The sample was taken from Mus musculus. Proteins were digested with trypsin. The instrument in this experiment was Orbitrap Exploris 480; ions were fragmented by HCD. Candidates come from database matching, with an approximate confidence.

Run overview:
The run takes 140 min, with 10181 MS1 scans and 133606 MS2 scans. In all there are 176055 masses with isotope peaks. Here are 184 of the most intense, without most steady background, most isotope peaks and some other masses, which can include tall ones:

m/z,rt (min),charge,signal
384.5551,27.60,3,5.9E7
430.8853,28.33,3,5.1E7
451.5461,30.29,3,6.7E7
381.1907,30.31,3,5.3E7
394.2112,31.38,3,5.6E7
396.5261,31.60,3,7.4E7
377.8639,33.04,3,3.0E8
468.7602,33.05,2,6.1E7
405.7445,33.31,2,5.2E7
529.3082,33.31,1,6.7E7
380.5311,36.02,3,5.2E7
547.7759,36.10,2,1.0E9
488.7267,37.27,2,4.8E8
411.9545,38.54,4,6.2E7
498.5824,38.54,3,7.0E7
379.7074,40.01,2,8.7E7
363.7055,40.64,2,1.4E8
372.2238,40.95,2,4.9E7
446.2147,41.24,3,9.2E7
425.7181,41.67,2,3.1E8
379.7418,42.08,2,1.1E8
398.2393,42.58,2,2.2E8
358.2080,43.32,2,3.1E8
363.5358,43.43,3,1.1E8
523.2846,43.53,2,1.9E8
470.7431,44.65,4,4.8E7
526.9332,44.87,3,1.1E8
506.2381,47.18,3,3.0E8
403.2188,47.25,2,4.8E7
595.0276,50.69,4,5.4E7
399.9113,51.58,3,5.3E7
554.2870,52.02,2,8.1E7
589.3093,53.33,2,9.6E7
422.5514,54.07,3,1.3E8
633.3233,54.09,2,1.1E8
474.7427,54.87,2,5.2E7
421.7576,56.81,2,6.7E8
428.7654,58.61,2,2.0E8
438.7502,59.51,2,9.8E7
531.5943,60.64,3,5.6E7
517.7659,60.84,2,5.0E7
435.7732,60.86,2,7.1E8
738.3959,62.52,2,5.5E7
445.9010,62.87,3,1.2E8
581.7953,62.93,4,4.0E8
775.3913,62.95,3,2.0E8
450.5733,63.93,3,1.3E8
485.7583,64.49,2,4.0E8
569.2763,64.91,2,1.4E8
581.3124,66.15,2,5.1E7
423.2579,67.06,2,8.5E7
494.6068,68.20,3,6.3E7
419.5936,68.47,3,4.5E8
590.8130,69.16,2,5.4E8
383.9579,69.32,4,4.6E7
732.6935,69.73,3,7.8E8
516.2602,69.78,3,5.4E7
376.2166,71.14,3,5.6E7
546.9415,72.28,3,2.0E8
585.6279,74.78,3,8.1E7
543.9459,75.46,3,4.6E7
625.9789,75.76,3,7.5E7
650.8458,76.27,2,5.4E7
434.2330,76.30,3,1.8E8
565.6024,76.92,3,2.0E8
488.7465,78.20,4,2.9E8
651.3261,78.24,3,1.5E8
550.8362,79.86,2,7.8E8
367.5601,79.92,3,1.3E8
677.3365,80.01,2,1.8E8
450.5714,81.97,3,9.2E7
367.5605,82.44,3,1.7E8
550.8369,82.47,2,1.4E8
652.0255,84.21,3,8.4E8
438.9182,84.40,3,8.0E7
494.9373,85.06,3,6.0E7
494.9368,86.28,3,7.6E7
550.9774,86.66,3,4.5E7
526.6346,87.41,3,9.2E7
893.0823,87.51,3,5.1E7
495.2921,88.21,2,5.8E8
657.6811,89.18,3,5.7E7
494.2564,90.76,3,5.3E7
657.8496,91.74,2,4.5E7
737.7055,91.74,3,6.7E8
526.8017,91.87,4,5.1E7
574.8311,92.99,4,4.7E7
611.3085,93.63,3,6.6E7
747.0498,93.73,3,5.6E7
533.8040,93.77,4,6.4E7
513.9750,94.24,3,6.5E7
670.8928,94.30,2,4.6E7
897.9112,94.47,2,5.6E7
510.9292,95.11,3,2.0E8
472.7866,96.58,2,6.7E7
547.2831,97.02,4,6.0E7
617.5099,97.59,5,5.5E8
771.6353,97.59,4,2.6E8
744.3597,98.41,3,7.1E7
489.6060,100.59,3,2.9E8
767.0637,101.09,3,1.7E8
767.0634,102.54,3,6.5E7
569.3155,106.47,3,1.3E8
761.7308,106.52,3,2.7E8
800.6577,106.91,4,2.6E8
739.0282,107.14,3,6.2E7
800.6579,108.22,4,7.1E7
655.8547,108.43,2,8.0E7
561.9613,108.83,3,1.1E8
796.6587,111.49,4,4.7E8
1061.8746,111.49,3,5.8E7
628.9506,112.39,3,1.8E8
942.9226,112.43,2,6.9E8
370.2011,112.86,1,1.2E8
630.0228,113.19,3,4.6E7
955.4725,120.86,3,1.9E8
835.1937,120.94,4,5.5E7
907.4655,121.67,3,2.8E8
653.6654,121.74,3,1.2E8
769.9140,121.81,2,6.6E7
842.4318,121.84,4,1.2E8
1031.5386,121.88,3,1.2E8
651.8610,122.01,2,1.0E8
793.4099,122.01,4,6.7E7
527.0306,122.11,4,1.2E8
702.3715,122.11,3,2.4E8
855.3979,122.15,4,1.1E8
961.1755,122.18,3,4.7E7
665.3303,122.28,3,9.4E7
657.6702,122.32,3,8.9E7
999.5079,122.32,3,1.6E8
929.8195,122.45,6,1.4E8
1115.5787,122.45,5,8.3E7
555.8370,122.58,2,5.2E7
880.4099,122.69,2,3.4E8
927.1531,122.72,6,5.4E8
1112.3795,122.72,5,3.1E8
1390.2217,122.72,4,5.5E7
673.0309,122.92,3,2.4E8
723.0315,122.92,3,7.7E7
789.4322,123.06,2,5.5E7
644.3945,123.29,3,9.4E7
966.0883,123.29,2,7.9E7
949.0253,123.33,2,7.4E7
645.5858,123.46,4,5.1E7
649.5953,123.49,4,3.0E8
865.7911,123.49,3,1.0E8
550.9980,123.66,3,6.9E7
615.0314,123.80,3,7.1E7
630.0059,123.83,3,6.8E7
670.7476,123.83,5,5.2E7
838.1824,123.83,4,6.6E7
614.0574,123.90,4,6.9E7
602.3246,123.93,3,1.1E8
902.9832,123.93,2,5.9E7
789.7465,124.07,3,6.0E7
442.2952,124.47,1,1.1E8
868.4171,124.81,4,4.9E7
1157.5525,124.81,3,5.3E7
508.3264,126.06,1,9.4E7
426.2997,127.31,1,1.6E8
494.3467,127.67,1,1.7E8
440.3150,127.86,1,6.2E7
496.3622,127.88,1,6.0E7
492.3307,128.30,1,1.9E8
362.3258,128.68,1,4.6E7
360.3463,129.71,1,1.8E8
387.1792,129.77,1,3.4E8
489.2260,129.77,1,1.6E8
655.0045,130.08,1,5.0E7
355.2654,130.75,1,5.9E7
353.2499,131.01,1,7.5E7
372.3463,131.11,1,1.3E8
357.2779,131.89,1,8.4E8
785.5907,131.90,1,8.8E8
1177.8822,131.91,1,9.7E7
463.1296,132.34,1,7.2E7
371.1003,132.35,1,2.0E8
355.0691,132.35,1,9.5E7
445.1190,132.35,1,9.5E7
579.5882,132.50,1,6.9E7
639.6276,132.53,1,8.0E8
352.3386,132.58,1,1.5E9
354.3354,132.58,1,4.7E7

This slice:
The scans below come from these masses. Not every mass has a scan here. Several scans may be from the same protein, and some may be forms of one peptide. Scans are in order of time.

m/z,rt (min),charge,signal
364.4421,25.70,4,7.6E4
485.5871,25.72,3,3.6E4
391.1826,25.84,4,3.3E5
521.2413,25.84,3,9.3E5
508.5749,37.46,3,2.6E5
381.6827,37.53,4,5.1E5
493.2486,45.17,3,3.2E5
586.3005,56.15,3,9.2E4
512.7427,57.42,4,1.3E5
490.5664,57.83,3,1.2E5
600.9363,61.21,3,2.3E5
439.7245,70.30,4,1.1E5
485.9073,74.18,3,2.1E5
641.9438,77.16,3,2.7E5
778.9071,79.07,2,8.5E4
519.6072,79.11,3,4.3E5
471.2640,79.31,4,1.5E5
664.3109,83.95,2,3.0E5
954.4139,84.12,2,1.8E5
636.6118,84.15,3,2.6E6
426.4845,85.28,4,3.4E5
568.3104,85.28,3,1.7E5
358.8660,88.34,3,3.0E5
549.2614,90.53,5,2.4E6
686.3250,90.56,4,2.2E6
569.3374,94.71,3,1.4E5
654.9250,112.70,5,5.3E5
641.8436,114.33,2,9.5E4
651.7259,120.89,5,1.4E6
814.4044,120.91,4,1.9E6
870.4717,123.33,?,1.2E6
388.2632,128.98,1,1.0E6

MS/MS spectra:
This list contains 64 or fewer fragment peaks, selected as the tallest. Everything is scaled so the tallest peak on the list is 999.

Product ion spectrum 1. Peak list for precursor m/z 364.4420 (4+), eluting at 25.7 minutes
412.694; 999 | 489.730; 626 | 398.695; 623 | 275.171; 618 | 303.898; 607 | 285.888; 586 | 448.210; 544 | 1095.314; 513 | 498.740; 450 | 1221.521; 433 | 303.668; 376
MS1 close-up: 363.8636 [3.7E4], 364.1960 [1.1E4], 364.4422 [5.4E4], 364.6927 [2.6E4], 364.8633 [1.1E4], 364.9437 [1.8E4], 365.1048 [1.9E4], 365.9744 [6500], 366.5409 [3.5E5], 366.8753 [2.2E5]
Candidate peptides: {"TREHYHATALGAK": 0.90}
Peak labels: 412.694: b6^2+; 489.730: b8-H2O^2+; 275.171: y3; 448.210: b7^2+; 498.740: b8^2+

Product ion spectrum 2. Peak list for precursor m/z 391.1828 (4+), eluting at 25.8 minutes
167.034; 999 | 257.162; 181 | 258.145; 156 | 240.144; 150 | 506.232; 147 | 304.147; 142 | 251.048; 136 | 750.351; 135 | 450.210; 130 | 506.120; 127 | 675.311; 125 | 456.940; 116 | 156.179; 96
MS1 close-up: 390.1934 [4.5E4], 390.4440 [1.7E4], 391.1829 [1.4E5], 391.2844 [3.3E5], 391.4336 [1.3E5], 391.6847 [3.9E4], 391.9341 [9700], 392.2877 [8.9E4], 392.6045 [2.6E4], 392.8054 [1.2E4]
Candidate peptides: {"RM(ox)EELHSQEMQK": 0.90}
Peak labels: 257.162: y2-H2O; 258.145: y2-NH3; 240.144: b2-CH4SO; 304.147: b2; 750.351: y6; 450.210: b7^2+; 675.311: b5

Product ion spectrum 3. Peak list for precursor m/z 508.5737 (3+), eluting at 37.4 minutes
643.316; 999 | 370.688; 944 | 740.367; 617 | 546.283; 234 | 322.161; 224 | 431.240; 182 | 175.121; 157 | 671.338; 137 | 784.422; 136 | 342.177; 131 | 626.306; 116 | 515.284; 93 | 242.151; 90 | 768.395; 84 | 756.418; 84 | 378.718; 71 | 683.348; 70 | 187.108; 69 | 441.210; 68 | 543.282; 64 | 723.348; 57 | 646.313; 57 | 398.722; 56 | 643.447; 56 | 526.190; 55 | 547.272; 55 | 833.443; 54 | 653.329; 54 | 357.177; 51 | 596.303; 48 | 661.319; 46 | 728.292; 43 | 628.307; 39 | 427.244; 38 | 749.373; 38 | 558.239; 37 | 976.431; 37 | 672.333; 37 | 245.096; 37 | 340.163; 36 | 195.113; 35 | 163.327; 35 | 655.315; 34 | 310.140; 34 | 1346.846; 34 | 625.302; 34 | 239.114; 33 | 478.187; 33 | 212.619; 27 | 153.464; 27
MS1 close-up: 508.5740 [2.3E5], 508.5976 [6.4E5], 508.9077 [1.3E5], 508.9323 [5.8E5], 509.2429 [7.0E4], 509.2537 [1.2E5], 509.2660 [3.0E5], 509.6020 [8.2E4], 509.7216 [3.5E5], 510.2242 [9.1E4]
Candidate peptides: {"TTHTDGDIHELER": 0.90}
Peak labels: 546.283: y4; 175.121: y1; 342.177: y5^2+; 683.348: y5; 441.210: b4; 398.722: y6^2+; 661.319: y11^2+; 728.292: b7; 340.163: b3

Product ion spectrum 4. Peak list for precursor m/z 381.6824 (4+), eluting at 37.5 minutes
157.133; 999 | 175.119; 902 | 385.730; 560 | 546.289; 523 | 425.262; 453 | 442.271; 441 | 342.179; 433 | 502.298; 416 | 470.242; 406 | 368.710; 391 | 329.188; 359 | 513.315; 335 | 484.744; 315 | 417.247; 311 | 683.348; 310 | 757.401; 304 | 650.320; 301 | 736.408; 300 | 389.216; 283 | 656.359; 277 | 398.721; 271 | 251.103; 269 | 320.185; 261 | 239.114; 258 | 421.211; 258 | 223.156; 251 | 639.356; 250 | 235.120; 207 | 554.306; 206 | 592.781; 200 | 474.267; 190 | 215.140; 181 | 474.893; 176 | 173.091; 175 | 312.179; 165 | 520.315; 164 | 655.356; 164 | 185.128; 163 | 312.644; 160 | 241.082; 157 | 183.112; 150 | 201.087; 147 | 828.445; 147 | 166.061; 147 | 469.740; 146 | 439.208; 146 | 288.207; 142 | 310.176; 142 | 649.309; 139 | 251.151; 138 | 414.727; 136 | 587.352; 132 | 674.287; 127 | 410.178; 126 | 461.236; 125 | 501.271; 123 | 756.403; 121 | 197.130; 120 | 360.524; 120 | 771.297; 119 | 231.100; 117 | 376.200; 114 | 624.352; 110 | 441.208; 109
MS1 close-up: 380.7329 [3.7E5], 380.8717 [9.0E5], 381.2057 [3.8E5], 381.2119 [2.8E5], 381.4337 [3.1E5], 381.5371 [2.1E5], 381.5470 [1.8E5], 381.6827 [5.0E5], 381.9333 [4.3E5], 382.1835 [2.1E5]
The same neutral mass as scan 3, in a different charge state and at about the same time. Shared peaks include that scan's b4, y1, y4, y5, y5^2+ and y6^2+.
Candidate peptides: {"TTHTDGDIHELER": 0.99}
Peak labels: 175.119: y1; 546.289: y4; 342.179: y5^2+; 484.744: y8^2+; 417.247: y3; 683.348: y5; 398.721: y6^2+; 592.781: y10^2+; 474.893: y12^3+; 441.208: b4

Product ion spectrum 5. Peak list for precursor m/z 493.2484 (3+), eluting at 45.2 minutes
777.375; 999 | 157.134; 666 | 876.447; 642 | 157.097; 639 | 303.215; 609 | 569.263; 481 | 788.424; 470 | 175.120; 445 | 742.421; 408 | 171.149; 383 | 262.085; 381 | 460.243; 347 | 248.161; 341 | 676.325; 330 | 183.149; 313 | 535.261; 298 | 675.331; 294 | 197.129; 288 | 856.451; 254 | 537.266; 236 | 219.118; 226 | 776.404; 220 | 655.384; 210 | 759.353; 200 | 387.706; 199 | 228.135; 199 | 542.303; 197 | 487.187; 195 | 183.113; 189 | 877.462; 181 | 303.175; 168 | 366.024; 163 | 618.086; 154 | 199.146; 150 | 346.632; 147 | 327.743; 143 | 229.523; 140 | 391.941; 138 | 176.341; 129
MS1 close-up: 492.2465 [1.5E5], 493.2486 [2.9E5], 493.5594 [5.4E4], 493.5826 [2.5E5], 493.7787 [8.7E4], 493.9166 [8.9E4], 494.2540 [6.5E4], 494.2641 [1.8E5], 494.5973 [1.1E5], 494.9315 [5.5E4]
Candidate peptides: {"GVAINM(ox)VTEEDKR": 0.99}
Peak labels: 777.375: y6; 876.447: y7; 157.097: b2; 303.215: y2; 569.263: y9^2+; 175.120: y1; 676.325: y5; 537.266: y9-CH4SO^2+; 759.353: y6-H2O; 228.135: b3

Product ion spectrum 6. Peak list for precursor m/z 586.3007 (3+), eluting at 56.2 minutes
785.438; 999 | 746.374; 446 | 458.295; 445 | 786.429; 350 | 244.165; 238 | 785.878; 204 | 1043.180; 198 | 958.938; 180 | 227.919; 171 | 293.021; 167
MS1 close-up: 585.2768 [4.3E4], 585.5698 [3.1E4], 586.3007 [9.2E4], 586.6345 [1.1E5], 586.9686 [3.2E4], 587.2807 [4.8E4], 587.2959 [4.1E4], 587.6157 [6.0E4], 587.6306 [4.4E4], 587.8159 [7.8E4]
Candidate peptides: {"VFRPIGDPESEQSAPK": 0.60}
Peak labels: 785.438: b7; 746.374: y7; 244.165: y2

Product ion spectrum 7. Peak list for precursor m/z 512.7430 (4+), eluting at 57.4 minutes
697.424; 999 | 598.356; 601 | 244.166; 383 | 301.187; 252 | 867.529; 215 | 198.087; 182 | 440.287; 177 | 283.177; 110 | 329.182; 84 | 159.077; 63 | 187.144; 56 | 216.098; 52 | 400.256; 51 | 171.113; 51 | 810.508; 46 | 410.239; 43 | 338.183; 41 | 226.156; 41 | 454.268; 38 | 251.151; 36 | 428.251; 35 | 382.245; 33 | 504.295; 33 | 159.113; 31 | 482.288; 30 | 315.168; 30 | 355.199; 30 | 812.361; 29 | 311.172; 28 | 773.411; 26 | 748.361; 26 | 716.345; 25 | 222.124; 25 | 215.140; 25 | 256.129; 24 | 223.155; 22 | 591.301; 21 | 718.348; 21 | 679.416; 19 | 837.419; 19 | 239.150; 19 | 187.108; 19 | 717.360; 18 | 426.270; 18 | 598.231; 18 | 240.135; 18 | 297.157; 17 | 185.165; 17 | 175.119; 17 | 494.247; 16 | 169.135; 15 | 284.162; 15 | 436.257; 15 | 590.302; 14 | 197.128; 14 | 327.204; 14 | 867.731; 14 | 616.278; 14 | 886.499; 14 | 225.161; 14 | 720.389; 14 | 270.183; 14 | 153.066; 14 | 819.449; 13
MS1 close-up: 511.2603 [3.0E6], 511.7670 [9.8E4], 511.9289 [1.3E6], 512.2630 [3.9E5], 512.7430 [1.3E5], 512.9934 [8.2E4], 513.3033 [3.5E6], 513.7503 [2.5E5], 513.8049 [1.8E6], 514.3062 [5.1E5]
Candidate peptides: not identified
Several fragments fit a peptide of similar m/z: GTGIVSAPVPK (2+), giving 159.077: b2; 216.098: b3; 244.166: y2; 329.182: b4; 428.251: b5; 440.287: y4; 598.356: y6; 697.424: y7; 810.508: y8; 867.529: y9

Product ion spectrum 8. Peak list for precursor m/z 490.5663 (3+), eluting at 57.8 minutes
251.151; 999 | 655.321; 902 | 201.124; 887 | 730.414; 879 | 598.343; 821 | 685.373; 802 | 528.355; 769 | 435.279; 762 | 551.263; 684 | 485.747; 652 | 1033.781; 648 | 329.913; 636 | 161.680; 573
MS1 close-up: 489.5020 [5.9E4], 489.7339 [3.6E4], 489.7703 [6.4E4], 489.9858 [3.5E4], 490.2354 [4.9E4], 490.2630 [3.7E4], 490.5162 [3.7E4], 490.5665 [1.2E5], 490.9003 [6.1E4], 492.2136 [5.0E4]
Candidate peptides: {"IHNGESM(ox)SYLFR": 0.90}
Peak labels: 251.151: b2; 598.343: y4; 685.373: y5; 435.279: y3; 551.263: b5

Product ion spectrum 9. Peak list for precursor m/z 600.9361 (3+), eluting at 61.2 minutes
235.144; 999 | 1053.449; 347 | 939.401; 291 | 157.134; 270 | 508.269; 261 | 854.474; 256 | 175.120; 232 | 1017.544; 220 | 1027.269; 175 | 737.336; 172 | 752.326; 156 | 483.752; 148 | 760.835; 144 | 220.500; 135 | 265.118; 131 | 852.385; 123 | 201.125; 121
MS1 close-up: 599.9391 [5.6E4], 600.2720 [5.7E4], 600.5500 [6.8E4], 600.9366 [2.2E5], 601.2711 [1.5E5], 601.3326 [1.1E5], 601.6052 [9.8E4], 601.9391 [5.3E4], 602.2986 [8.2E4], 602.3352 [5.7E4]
Candidate peptides: {"YVENNKNSDNDWFR": 0.90}
Peak labels: 235.144: a2; 1053.449: y8; 939.401: y7; 508.269: y3; 175.120: y1; 737.336: y5; 760.835: y12-H2O^2+

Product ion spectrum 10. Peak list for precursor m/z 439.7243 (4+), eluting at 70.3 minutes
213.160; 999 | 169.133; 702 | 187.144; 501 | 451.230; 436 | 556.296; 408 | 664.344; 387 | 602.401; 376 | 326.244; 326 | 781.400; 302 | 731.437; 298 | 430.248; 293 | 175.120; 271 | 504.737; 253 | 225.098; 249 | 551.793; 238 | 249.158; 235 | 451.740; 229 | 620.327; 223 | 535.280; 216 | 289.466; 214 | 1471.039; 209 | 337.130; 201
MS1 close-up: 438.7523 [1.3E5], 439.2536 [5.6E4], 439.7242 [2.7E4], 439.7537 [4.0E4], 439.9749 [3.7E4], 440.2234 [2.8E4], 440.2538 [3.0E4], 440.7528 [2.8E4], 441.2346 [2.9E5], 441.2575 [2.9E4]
Candidate peptides: {"SHLPTHLDPAMPFHR": 0.90}
Peak labels: 451.230: b8^2+; 556.296: y4; 175.120: y1; 225.098: b2; 535.280: b10^2+

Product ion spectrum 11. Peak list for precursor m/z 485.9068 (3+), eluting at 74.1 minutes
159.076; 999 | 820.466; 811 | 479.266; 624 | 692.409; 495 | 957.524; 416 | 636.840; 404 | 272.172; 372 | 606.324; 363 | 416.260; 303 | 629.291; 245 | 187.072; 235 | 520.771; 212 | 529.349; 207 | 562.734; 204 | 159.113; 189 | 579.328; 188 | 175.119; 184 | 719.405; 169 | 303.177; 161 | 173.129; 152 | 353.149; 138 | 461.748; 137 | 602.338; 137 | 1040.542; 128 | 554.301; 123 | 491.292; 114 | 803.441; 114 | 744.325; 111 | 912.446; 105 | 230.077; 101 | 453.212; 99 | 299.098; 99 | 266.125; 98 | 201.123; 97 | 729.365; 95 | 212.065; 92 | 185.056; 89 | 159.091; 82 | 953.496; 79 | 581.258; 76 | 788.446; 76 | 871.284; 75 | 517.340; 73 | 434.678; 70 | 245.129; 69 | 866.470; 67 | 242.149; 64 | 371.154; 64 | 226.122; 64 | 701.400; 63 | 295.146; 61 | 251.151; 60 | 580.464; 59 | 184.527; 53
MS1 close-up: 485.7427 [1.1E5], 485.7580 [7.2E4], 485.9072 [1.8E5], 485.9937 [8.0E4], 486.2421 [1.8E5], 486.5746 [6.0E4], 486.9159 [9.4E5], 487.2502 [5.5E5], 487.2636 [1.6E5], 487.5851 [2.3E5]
Candidate peptides: {"DNSVSSFLDSTRK": 0.99}
Peak labels: 606.324: y5; 520.771: y9^2+; 719.405: y6; 1040.542: y9; 491.292: y4; 230.077: b2; 299.098: b3-H2O; 212.065: b2-H2O; 953.496: y8; 866.470: y7; 701.400: y6-H2O; 295.146: y5-NH3^2+

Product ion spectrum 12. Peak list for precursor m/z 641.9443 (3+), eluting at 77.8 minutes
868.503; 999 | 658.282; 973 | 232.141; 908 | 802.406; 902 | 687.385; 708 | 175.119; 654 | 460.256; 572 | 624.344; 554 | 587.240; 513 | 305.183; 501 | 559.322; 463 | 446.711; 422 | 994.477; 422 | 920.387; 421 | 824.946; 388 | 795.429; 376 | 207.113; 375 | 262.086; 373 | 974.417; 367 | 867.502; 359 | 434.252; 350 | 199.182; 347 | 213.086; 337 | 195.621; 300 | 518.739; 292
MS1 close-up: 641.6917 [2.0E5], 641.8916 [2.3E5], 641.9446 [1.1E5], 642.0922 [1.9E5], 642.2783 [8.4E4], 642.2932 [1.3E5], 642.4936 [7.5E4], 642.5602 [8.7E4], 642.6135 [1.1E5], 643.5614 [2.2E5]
Candidate peptides: {"RDAEDAMDAM(ox)DGAVLDGR": 0.45, "RDAEDAM(ox)DAMDGAVLDGR": 0.45}
Peak labels, taking the likeliest candidate: 658.282: b6; 232.141: y2; 802.406: y8; 687.385: y7; 175.119: y1; 460.256: y4; 587.240: b5; 559.322: y5

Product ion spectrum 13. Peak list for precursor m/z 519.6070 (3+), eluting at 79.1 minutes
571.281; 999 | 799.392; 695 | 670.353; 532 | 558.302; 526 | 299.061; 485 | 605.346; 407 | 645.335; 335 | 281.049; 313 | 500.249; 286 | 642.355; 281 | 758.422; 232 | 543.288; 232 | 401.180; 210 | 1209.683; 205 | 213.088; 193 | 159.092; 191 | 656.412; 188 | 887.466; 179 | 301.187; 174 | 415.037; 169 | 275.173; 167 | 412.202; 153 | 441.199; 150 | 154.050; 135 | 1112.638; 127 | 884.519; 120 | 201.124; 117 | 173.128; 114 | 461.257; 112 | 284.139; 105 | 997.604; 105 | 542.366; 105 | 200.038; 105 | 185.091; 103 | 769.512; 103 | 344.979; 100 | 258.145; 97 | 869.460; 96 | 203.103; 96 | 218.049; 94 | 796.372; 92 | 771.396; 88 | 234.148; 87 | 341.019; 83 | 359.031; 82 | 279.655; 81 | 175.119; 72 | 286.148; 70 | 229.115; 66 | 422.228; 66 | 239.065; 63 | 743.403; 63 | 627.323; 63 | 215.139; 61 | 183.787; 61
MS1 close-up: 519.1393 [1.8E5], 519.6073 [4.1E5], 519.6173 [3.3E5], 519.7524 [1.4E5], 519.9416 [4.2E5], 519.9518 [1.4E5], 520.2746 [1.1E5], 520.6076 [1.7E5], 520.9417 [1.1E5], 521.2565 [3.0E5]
Candidate peptides: {"RDEVAVELSPWQK": 0.99}
Peak labels: 571.281: b5; 799.392: b7; 670.353: b6; 558.302: y4; 645.335: y5; 500.249: b4; 642.355: a6; 758.422: y6; 543.288: a5; 401.180: b3; 159.092: Imm-W; 887.466: y7; 275.173: y2; 412.202: internal PWQ; 201.124: internal LS; 173.128: internal LS-CO; 461.257: y3; 284.139: internal PW; 185.091: internal SP; 258.145: y2-NH3; 869.460: y7-H2O; 279.655: y4^2+; 286.148: b5^2+; 627.323: y5-H2O

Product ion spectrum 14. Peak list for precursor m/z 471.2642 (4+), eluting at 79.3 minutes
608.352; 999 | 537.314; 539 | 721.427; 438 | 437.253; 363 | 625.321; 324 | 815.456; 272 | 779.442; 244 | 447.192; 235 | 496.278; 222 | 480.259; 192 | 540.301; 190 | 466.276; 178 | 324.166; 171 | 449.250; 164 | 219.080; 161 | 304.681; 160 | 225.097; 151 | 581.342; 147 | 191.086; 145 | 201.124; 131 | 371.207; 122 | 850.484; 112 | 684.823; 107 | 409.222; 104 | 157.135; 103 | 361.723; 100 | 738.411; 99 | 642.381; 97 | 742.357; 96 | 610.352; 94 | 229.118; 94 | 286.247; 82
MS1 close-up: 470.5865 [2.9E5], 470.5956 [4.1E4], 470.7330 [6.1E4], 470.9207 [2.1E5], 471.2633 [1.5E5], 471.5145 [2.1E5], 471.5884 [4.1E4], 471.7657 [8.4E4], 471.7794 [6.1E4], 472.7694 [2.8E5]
Candidate peptides: {"HSVLPTALFHPTPIHSK": 0.90}
Peak labels: 437.253: b4; 779.442: y7; 466.276: y4-H2O; 324.166: b3; 449.250: internal TPIH; 225.097: b2; 581.342: y5; 371.207: y3
Another precursor seems to contribute: M(ox)ALDIEIAAYRK (3+), giving 219.080: b2; 447.192: b4; 537.314: y4; 608.352: y5; 850.484: y7

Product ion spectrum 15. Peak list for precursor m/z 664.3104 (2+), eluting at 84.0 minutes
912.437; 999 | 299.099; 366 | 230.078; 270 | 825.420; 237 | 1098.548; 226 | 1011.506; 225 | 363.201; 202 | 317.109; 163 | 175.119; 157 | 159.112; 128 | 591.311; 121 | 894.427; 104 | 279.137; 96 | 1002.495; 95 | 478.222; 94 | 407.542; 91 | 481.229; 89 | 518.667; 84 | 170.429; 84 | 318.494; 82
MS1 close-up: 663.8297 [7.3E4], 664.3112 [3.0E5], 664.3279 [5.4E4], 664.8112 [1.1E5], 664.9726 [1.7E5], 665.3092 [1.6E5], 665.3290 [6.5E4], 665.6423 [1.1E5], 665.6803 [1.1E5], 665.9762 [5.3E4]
Against scan 11, the neutral mass is about 128.09 Da lighter. Shared peaks include scan 11's b2. Shifted by that mass: that scan's y4 to 363.201 (y3 here), y5 to 478.222 (y4 here), y6 to 591.311 (y5 here), y8 to 825.420 (y7 here), y9 to 912.437 (y8 here).
Candidate peptides: {"DNSVSSFLDSTR": 0.99}
Peak labels: 912.437: y8; 299.099: b3-H2O; 230.078: b2; 825.420: y7; 1098.548: y10; 1011.506: y9; 363.201: y3; 317.109: b3; 175.119: y1; 591.311: y5; 894.427: y8-H2O; 478.222: y4

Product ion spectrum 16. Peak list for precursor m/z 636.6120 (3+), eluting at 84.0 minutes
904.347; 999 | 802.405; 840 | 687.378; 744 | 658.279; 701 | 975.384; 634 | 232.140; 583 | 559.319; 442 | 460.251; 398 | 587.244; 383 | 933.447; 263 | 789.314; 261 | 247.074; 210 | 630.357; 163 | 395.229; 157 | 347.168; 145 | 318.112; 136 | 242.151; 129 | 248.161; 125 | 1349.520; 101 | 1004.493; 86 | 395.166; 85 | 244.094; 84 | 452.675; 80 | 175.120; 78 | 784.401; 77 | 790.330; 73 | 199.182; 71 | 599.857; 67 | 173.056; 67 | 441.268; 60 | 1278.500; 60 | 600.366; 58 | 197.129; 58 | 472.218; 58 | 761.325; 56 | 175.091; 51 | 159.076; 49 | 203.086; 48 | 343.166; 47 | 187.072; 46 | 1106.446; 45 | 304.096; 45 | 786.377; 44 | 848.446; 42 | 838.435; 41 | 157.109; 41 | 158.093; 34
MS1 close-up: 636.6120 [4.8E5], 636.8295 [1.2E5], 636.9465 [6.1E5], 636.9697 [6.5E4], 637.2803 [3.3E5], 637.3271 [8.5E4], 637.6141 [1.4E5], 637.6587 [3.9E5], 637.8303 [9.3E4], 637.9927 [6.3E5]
Candidate peptides: {"RDAEDAMDAMDGAVLDGR": 0.99}
Peak labels: 904.347: b8; 802.405: y8; 687.378: y7; 658.279: b6; 975.384: b9; 232.140: y2; 559.319: y5; 460.251: y4; 587.244: b5; 933.447: y9; 789.314: b7; 247.074: internal MD; 630.357: y6; 347.168: y3; 318.112: internal DAM; 1349.520: b13; 1004.493: y10; 395.166: b7^2+; 244.094: internal DGA; 452.675: b8^2+; 175.120: y1; 784.401: y8-H2O; 173.056: internal DG; 472.218: b4; 761.325: a7; 175.091: internal AM-CO; 159.076: internal DA-CO; 203.086: internal AM; 187.072: internal DA; 304.096: internal MDG; 157.109: y1-H2O; 158.093: y1-NH3

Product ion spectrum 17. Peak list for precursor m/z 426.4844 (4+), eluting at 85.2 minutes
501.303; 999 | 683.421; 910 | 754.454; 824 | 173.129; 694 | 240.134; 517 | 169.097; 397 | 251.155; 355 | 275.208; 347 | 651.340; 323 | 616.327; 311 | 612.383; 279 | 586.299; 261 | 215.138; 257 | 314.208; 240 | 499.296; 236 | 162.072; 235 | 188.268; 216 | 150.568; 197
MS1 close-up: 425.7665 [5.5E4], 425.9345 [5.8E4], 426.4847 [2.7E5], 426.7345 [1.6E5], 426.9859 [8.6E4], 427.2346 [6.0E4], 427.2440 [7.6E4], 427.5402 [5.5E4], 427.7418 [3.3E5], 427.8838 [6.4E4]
Candidate peptides: {"LYAHTIAGFLDPEKK": 0.90}
Peak labels: 501.303: y4; 251.155: y4^2+; 275.208: y2; 616.327: y5; 586.299: b5

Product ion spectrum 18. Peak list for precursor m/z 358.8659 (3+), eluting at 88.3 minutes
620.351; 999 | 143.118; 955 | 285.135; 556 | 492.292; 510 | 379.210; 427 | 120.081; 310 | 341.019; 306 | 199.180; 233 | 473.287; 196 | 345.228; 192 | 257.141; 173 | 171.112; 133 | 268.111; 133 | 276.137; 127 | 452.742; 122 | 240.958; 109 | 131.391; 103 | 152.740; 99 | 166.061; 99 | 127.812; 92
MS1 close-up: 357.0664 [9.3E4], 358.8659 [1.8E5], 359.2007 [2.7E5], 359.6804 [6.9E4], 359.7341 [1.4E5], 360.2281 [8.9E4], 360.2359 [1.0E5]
Candidate peptides: {"GIFHFQLGR": 0.99}
Peak labels: 620.351: y5; 143.118: a2; 285.135: internal FH; 379.210: y6^2+; 120.081: Imm-F; 473.287: y4; 345.228: y3; 257.141: internal FH-CO; 171.112: b2; 276.137: internal FQ; 452.742: y7^2+

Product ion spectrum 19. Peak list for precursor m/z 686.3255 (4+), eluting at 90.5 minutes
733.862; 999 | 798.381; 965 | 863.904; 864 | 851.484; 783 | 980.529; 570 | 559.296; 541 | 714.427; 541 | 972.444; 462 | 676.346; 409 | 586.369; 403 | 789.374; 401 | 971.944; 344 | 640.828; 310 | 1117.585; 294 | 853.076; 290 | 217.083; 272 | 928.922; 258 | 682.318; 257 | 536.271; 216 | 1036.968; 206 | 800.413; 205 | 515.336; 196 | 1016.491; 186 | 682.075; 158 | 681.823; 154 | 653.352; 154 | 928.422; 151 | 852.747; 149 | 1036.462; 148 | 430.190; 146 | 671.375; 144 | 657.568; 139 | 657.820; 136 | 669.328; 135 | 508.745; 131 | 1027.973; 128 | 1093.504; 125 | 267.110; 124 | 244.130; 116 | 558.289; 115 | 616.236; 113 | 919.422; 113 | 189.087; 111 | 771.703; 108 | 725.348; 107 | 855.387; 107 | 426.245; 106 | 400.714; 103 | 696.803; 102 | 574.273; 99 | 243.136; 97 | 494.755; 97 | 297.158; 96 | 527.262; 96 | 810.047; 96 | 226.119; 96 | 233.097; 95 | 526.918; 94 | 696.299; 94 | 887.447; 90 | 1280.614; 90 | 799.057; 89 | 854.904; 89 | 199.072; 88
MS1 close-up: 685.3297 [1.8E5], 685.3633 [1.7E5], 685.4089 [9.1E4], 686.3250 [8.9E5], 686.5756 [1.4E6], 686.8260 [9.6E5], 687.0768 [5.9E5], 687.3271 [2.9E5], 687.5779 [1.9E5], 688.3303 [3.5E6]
Candidate peptides: {"DAKDKLESEMEDAYHEHQANLLR": 0.99}
Peak labels: 733.862: y12^2+; 798.381: y13^2+; 863.904: y14^2+; 851.484: y7; 980.529: y8; 559.296: y9^2+; 714.427: y6; 972.444: y16^2+ isotope; 676.346: y11^2+; 586.369: y5; 789.374: y13-H2O^2+; 971.944: y16^2+; 640.828: y10^2+; 1117.585: y9; 853.076: y21^3+ isotope; 217.083: internal ES; 928.922: y15^2+ isotope; 1036.968: y17^2+ isotope; 800.413: b7; 515.336: y4; 1016.491: b9; 682.075: precursor-NH3^4+; 681.823: precursor-H2O^4+; 653.352: b6-H2O; 928.422: y15^2+; 852.747: y21^3+; 1036.462: y17^2+; 430.190: b4; 671.375: b6; 657.568: y22^4+; 657.820: y22^4+ isotope; 508.745: b9^2+; 267.110: internal HE; 244.130: internal KD; 558.289: b5; 919.422: y15-H2O^2+; 189.087: internal ES-CO; 771.703: y19^3+; 725.348: y12-NH3^2+; 855.387: y14-NH3^2+; 426.245: y7^2+; 400.714: b7^2+; 696.803: b12^2+ isotope; 574.273: b10^2+; 243.136: internal LE; 297.158: b3-H2O; 810.047: y20^3+; 696.299: b12^2+; 887.447: b8; 854.904: y14-H2O^2+; 199.072: internal ES-H2O

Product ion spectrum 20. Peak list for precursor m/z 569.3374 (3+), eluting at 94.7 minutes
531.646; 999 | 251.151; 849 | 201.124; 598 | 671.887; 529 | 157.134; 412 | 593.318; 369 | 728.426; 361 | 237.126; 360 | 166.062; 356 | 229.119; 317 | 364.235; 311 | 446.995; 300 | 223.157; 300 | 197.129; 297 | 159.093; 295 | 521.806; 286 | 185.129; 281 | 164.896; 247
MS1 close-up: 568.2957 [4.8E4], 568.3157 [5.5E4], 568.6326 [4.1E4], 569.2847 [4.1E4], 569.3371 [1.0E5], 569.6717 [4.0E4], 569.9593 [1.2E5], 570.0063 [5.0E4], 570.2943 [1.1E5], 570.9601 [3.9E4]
Candidate peptides: {"LHLVESLLNRIPSSK": 0.60}
Peak labels: 531.646: y14^3+; 251.151: b2; 671.887: y12^2+; 728.426: y13^2+; 364.235: b3; 223.157: a2

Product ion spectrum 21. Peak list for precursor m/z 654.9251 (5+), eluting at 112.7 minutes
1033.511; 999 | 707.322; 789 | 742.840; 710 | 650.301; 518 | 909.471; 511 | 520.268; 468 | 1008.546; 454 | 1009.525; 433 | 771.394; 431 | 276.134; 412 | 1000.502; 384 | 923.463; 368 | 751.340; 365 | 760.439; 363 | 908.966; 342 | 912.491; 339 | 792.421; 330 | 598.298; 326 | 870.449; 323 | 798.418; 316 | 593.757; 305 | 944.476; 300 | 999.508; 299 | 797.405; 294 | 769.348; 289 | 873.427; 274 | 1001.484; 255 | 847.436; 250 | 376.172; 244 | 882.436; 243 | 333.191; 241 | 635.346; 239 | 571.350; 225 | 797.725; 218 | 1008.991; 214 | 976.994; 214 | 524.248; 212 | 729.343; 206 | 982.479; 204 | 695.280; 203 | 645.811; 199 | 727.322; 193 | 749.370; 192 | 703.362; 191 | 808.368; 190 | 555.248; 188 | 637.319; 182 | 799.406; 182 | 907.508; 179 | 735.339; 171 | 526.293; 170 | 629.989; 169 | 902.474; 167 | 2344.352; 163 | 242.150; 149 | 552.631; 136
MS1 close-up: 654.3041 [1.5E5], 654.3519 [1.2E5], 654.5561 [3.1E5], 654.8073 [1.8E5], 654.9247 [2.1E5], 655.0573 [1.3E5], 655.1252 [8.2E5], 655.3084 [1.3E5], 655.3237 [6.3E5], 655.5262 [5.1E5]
Candidate peptides: {"SGTIGSHELPGAFEAAGFHLNEHLYSM(ox)IIR": 0.90}
Peak labels: 909.471: y15^2+ isotope; 771.394: y12^2+; 276.134: internal GAF; 1000.502: y17-NH3^2+; 923.463: y24^3+; 751.340: b8-H2O; 908.966: y15^2+; 798.418: y6; 944.476: y16^2+; 769.348: b8; 873.427: y14^2+; 376.172: b8-H2O^2+; 882.436: b9; 635.346: y5; 1008.991: y17^2+; 637.319: y10-H2O^2+; 629.989: y16^3+

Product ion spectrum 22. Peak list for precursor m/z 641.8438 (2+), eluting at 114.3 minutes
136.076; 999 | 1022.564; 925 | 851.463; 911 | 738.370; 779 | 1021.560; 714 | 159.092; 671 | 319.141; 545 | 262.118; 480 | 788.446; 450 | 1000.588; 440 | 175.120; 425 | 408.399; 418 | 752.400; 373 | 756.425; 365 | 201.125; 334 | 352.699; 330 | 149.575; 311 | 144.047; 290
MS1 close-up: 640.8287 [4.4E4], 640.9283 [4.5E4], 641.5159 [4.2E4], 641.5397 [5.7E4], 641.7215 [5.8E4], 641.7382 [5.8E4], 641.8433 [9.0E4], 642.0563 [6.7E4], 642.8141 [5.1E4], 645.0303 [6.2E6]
Candidate peptides: {"NFGLIASYLER": 0.99}
Peak labels: 136.076: Imm-Y; 851.463: y7; 738.370: y6; 1021.560: y9; 319.141: b3; 262.118: b2; 175.120: y1

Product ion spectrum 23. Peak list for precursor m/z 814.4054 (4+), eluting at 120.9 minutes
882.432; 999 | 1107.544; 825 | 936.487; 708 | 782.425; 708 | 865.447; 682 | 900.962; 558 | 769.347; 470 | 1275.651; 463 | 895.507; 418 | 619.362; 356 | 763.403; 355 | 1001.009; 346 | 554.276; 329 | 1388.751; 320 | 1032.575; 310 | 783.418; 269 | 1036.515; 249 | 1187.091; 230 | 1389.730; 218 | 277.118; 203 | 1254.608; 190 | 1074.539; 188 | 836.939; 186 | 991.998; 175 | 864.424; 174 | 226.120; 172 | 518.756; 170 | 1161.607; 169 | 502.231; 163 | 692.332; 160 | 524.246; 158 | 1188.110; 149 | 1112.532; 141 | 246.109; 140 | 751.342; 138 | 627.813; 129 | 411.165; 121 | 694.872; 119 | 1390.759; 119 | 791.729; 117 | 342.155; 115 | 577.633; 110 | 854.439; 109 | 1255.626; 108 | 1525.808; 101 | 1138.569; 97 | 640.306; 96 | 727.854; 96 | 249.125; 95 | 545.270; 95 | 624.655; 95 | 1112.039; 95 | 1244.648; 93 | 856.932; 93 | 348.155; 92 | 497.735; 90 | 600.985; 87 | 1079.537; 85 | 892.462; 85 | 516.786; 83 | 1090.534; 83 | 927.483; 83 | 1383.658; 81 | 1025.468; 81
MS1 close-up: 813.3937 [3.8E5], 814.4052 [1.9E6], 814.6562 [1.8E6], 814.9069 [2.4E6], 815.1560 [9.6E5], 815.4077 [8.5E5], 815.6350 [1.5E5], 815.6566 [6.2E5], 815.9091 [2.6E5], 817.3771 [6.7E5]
Relative to scan 21, the neutral mass is about 16.00 Da lighter. The peaks in common include scan 21's b8 and b9. Shifted by that mass, divided by the ion's charge: that scan's y5 to 619.362, y6 to 782.425, y12^2+ to 763.403, y14^2+ to 865.447, y15^2+ to 900.962.
Candidate peptides: {"SGTIGSHELPGAFEAAGFHLNEHLYSMIIR": 0.99}
Peak labels: 882.432: b9; 1107.544: b12; 936.487: y16^2+; 782.425: y6; 865.447: y14^2+; 900.962: y15^2+; 769.347: b8; 1275.651: y10; 895.507: y7; 619.362: y5; 763.403: y12^2+; 1001.009: y17^2+; 554.276: b12^2+; 1388.751: y11; 1032.575: y8; 1036.515: b11; 1187.091: y21^2+; 277.118: internal FE; 1254.608: b13; 1074.539: y18^2+; 836.939: y13^2+; 991.998: y17-H2O^2+; 864.424: b9-H2O; 226.120: internal PGA; 518.756: b11^2+; 1161.607: y9; 502.231: internal PGAFE; 692.332: b14^2+; 1112.532: b22^2+ isotope; 246.109: b3; 751.342: b8-H2O; 627.813: b13^2+; 411.165: internal GSHE; 694.872: y11^2+; 791.729: y21^3+; 342.155: internal GFH; 854.439: a9; 1525.808: y12; 1138.569: y20^2+; 640.306: b7; 727.854: b15^2+; 249.125: internal FE-CO; 545.270: b12-H2O^2+; 624.655: y16^3+; 1112.039: b22^2+; 856.932: y14-NH3^2+; 348.155: internal AFE; 600.985: y15^3+; 892.462: y15-NH3^2+; 516.786: y8^2+; 927.483: y16-H2O^2+; 1383.658: b14

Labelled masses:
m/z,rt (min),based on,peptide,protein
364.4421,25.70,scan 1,TREHYHATALGAK,Ctdp1
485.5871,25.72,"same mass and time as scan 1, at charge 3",TREHYHATALGAK,Ctdp1
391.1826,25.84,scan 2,RM(ox)EELHSQEMQK,Sfpq
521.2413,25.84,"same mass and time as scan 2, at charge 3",RM(ox)EELHSQEMQK,Sfpq
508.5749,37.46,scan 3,TTHTDGDIHELER,Nfxl1
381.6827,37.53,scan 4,TTHTDGDIHELER,Nfxl1
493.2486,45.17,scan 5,GVAINM(ox)VTEEDKR,Eif4a1
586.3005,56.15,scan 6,VFRPIGDPESEQSAPK (uncertain),"Arhgap31, if the peptide is right"
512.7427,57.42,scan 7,not assigned,-
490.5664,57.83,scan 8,IHNGESM(ox)SYLFR,Prpsap2
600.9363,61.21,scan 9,YVENNKNSDNDWFR,Ufc1
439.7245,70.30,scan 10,SHLPTHLDPAMPFHR,Ncor1
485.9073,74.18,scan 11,DNSVSSFLDSTRK,Pml
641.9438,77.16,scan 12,RDAEDAMDAM(ox)DGAVLDGR (site uncertain),Srsf2
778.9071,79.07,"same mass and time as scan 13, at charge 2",RDEVAVELSPWQK,Nfxl1
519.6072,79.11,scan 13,RDEVAVELSPWQK,Nfxl1
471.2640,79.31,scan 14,HSVLPTALFHPTPIHSK,Ctdp1
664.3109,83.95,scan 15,DNSVSSFLDSTR,Pml
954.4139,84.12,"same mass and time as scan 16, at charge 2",RDAEDAMDAMDGAVLDGR,Srsf2
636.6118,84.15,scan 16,RDAEDAMDAMDGAVLDGR,Srsf2
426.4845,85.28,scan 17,LYAHTIAGFLDPEKK,Ctdp1
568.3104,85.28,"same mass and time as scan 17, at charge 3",LYAHTIAGFLDPEKK,Ctdp1
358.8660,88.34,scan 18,GIFHFQLGR,Ctdp1
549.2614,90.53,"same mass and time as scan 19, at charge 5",DAKDKLESEMEDAYHEHQANLLR,Sfpq
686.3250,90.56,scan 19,DAKDKLESEMEDAYHEHQANLLR,Sfpq
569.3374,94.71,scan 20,LHLVESLLNRIPSSK (uncertain),"Ecpas, if the peptide is right"
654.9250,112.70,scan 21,SGTIGSHELPGAFEAAGFHLNEHLYSM(ox)IIR,Capns1
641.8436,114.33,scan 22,NFGLIASYLER,Ncor1
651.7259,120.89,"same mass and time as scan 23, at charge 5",SGTIGSHELPGAFEAAGFHLNEHLYSMIIR,Capns1
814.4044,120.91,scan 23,SGTIGSHELPGAFEAAGFHLNEHLYSMIIR,Capns1
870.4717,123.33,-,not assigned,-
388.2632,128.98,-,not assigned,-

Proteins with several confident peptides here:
- Scans 1, 14, 17 and 18: 4 peptides of RNA polymerase II subunit A C-terminal domain phosphatase (Ctdp1, Q7TSG2). These scans cover residues 208-216, 251-265, 644-656 and 738-754 of its 960 residues.
- Scans 2 and 19: 2 peptides of Splicing factor, proline- and glutamine-rich (Sfpq, Q8VIJ6). These scans cover residues 506-528 and 540-551 of its 699 residues.
- Scans 3, 4 and 13: 2 peptides of Nuclear transcription factor, X-box binding-like 1 (Nfxl1, E9Q8I7). These scans cover residues 139-151 and 881-893 of its 918 residues.
- Scans 10 and 22: 2 peptides of Nuclear receptor corepressor 1 (Ncor1, Q5RIM6). These scans cover residues 459-469 and 1570-1584 of its 2454 residues.
- Scans 11 and 15: 2 peptides of Protein PML (Pml, Q60953). These scans cover residues 176-188 of its 885 residues.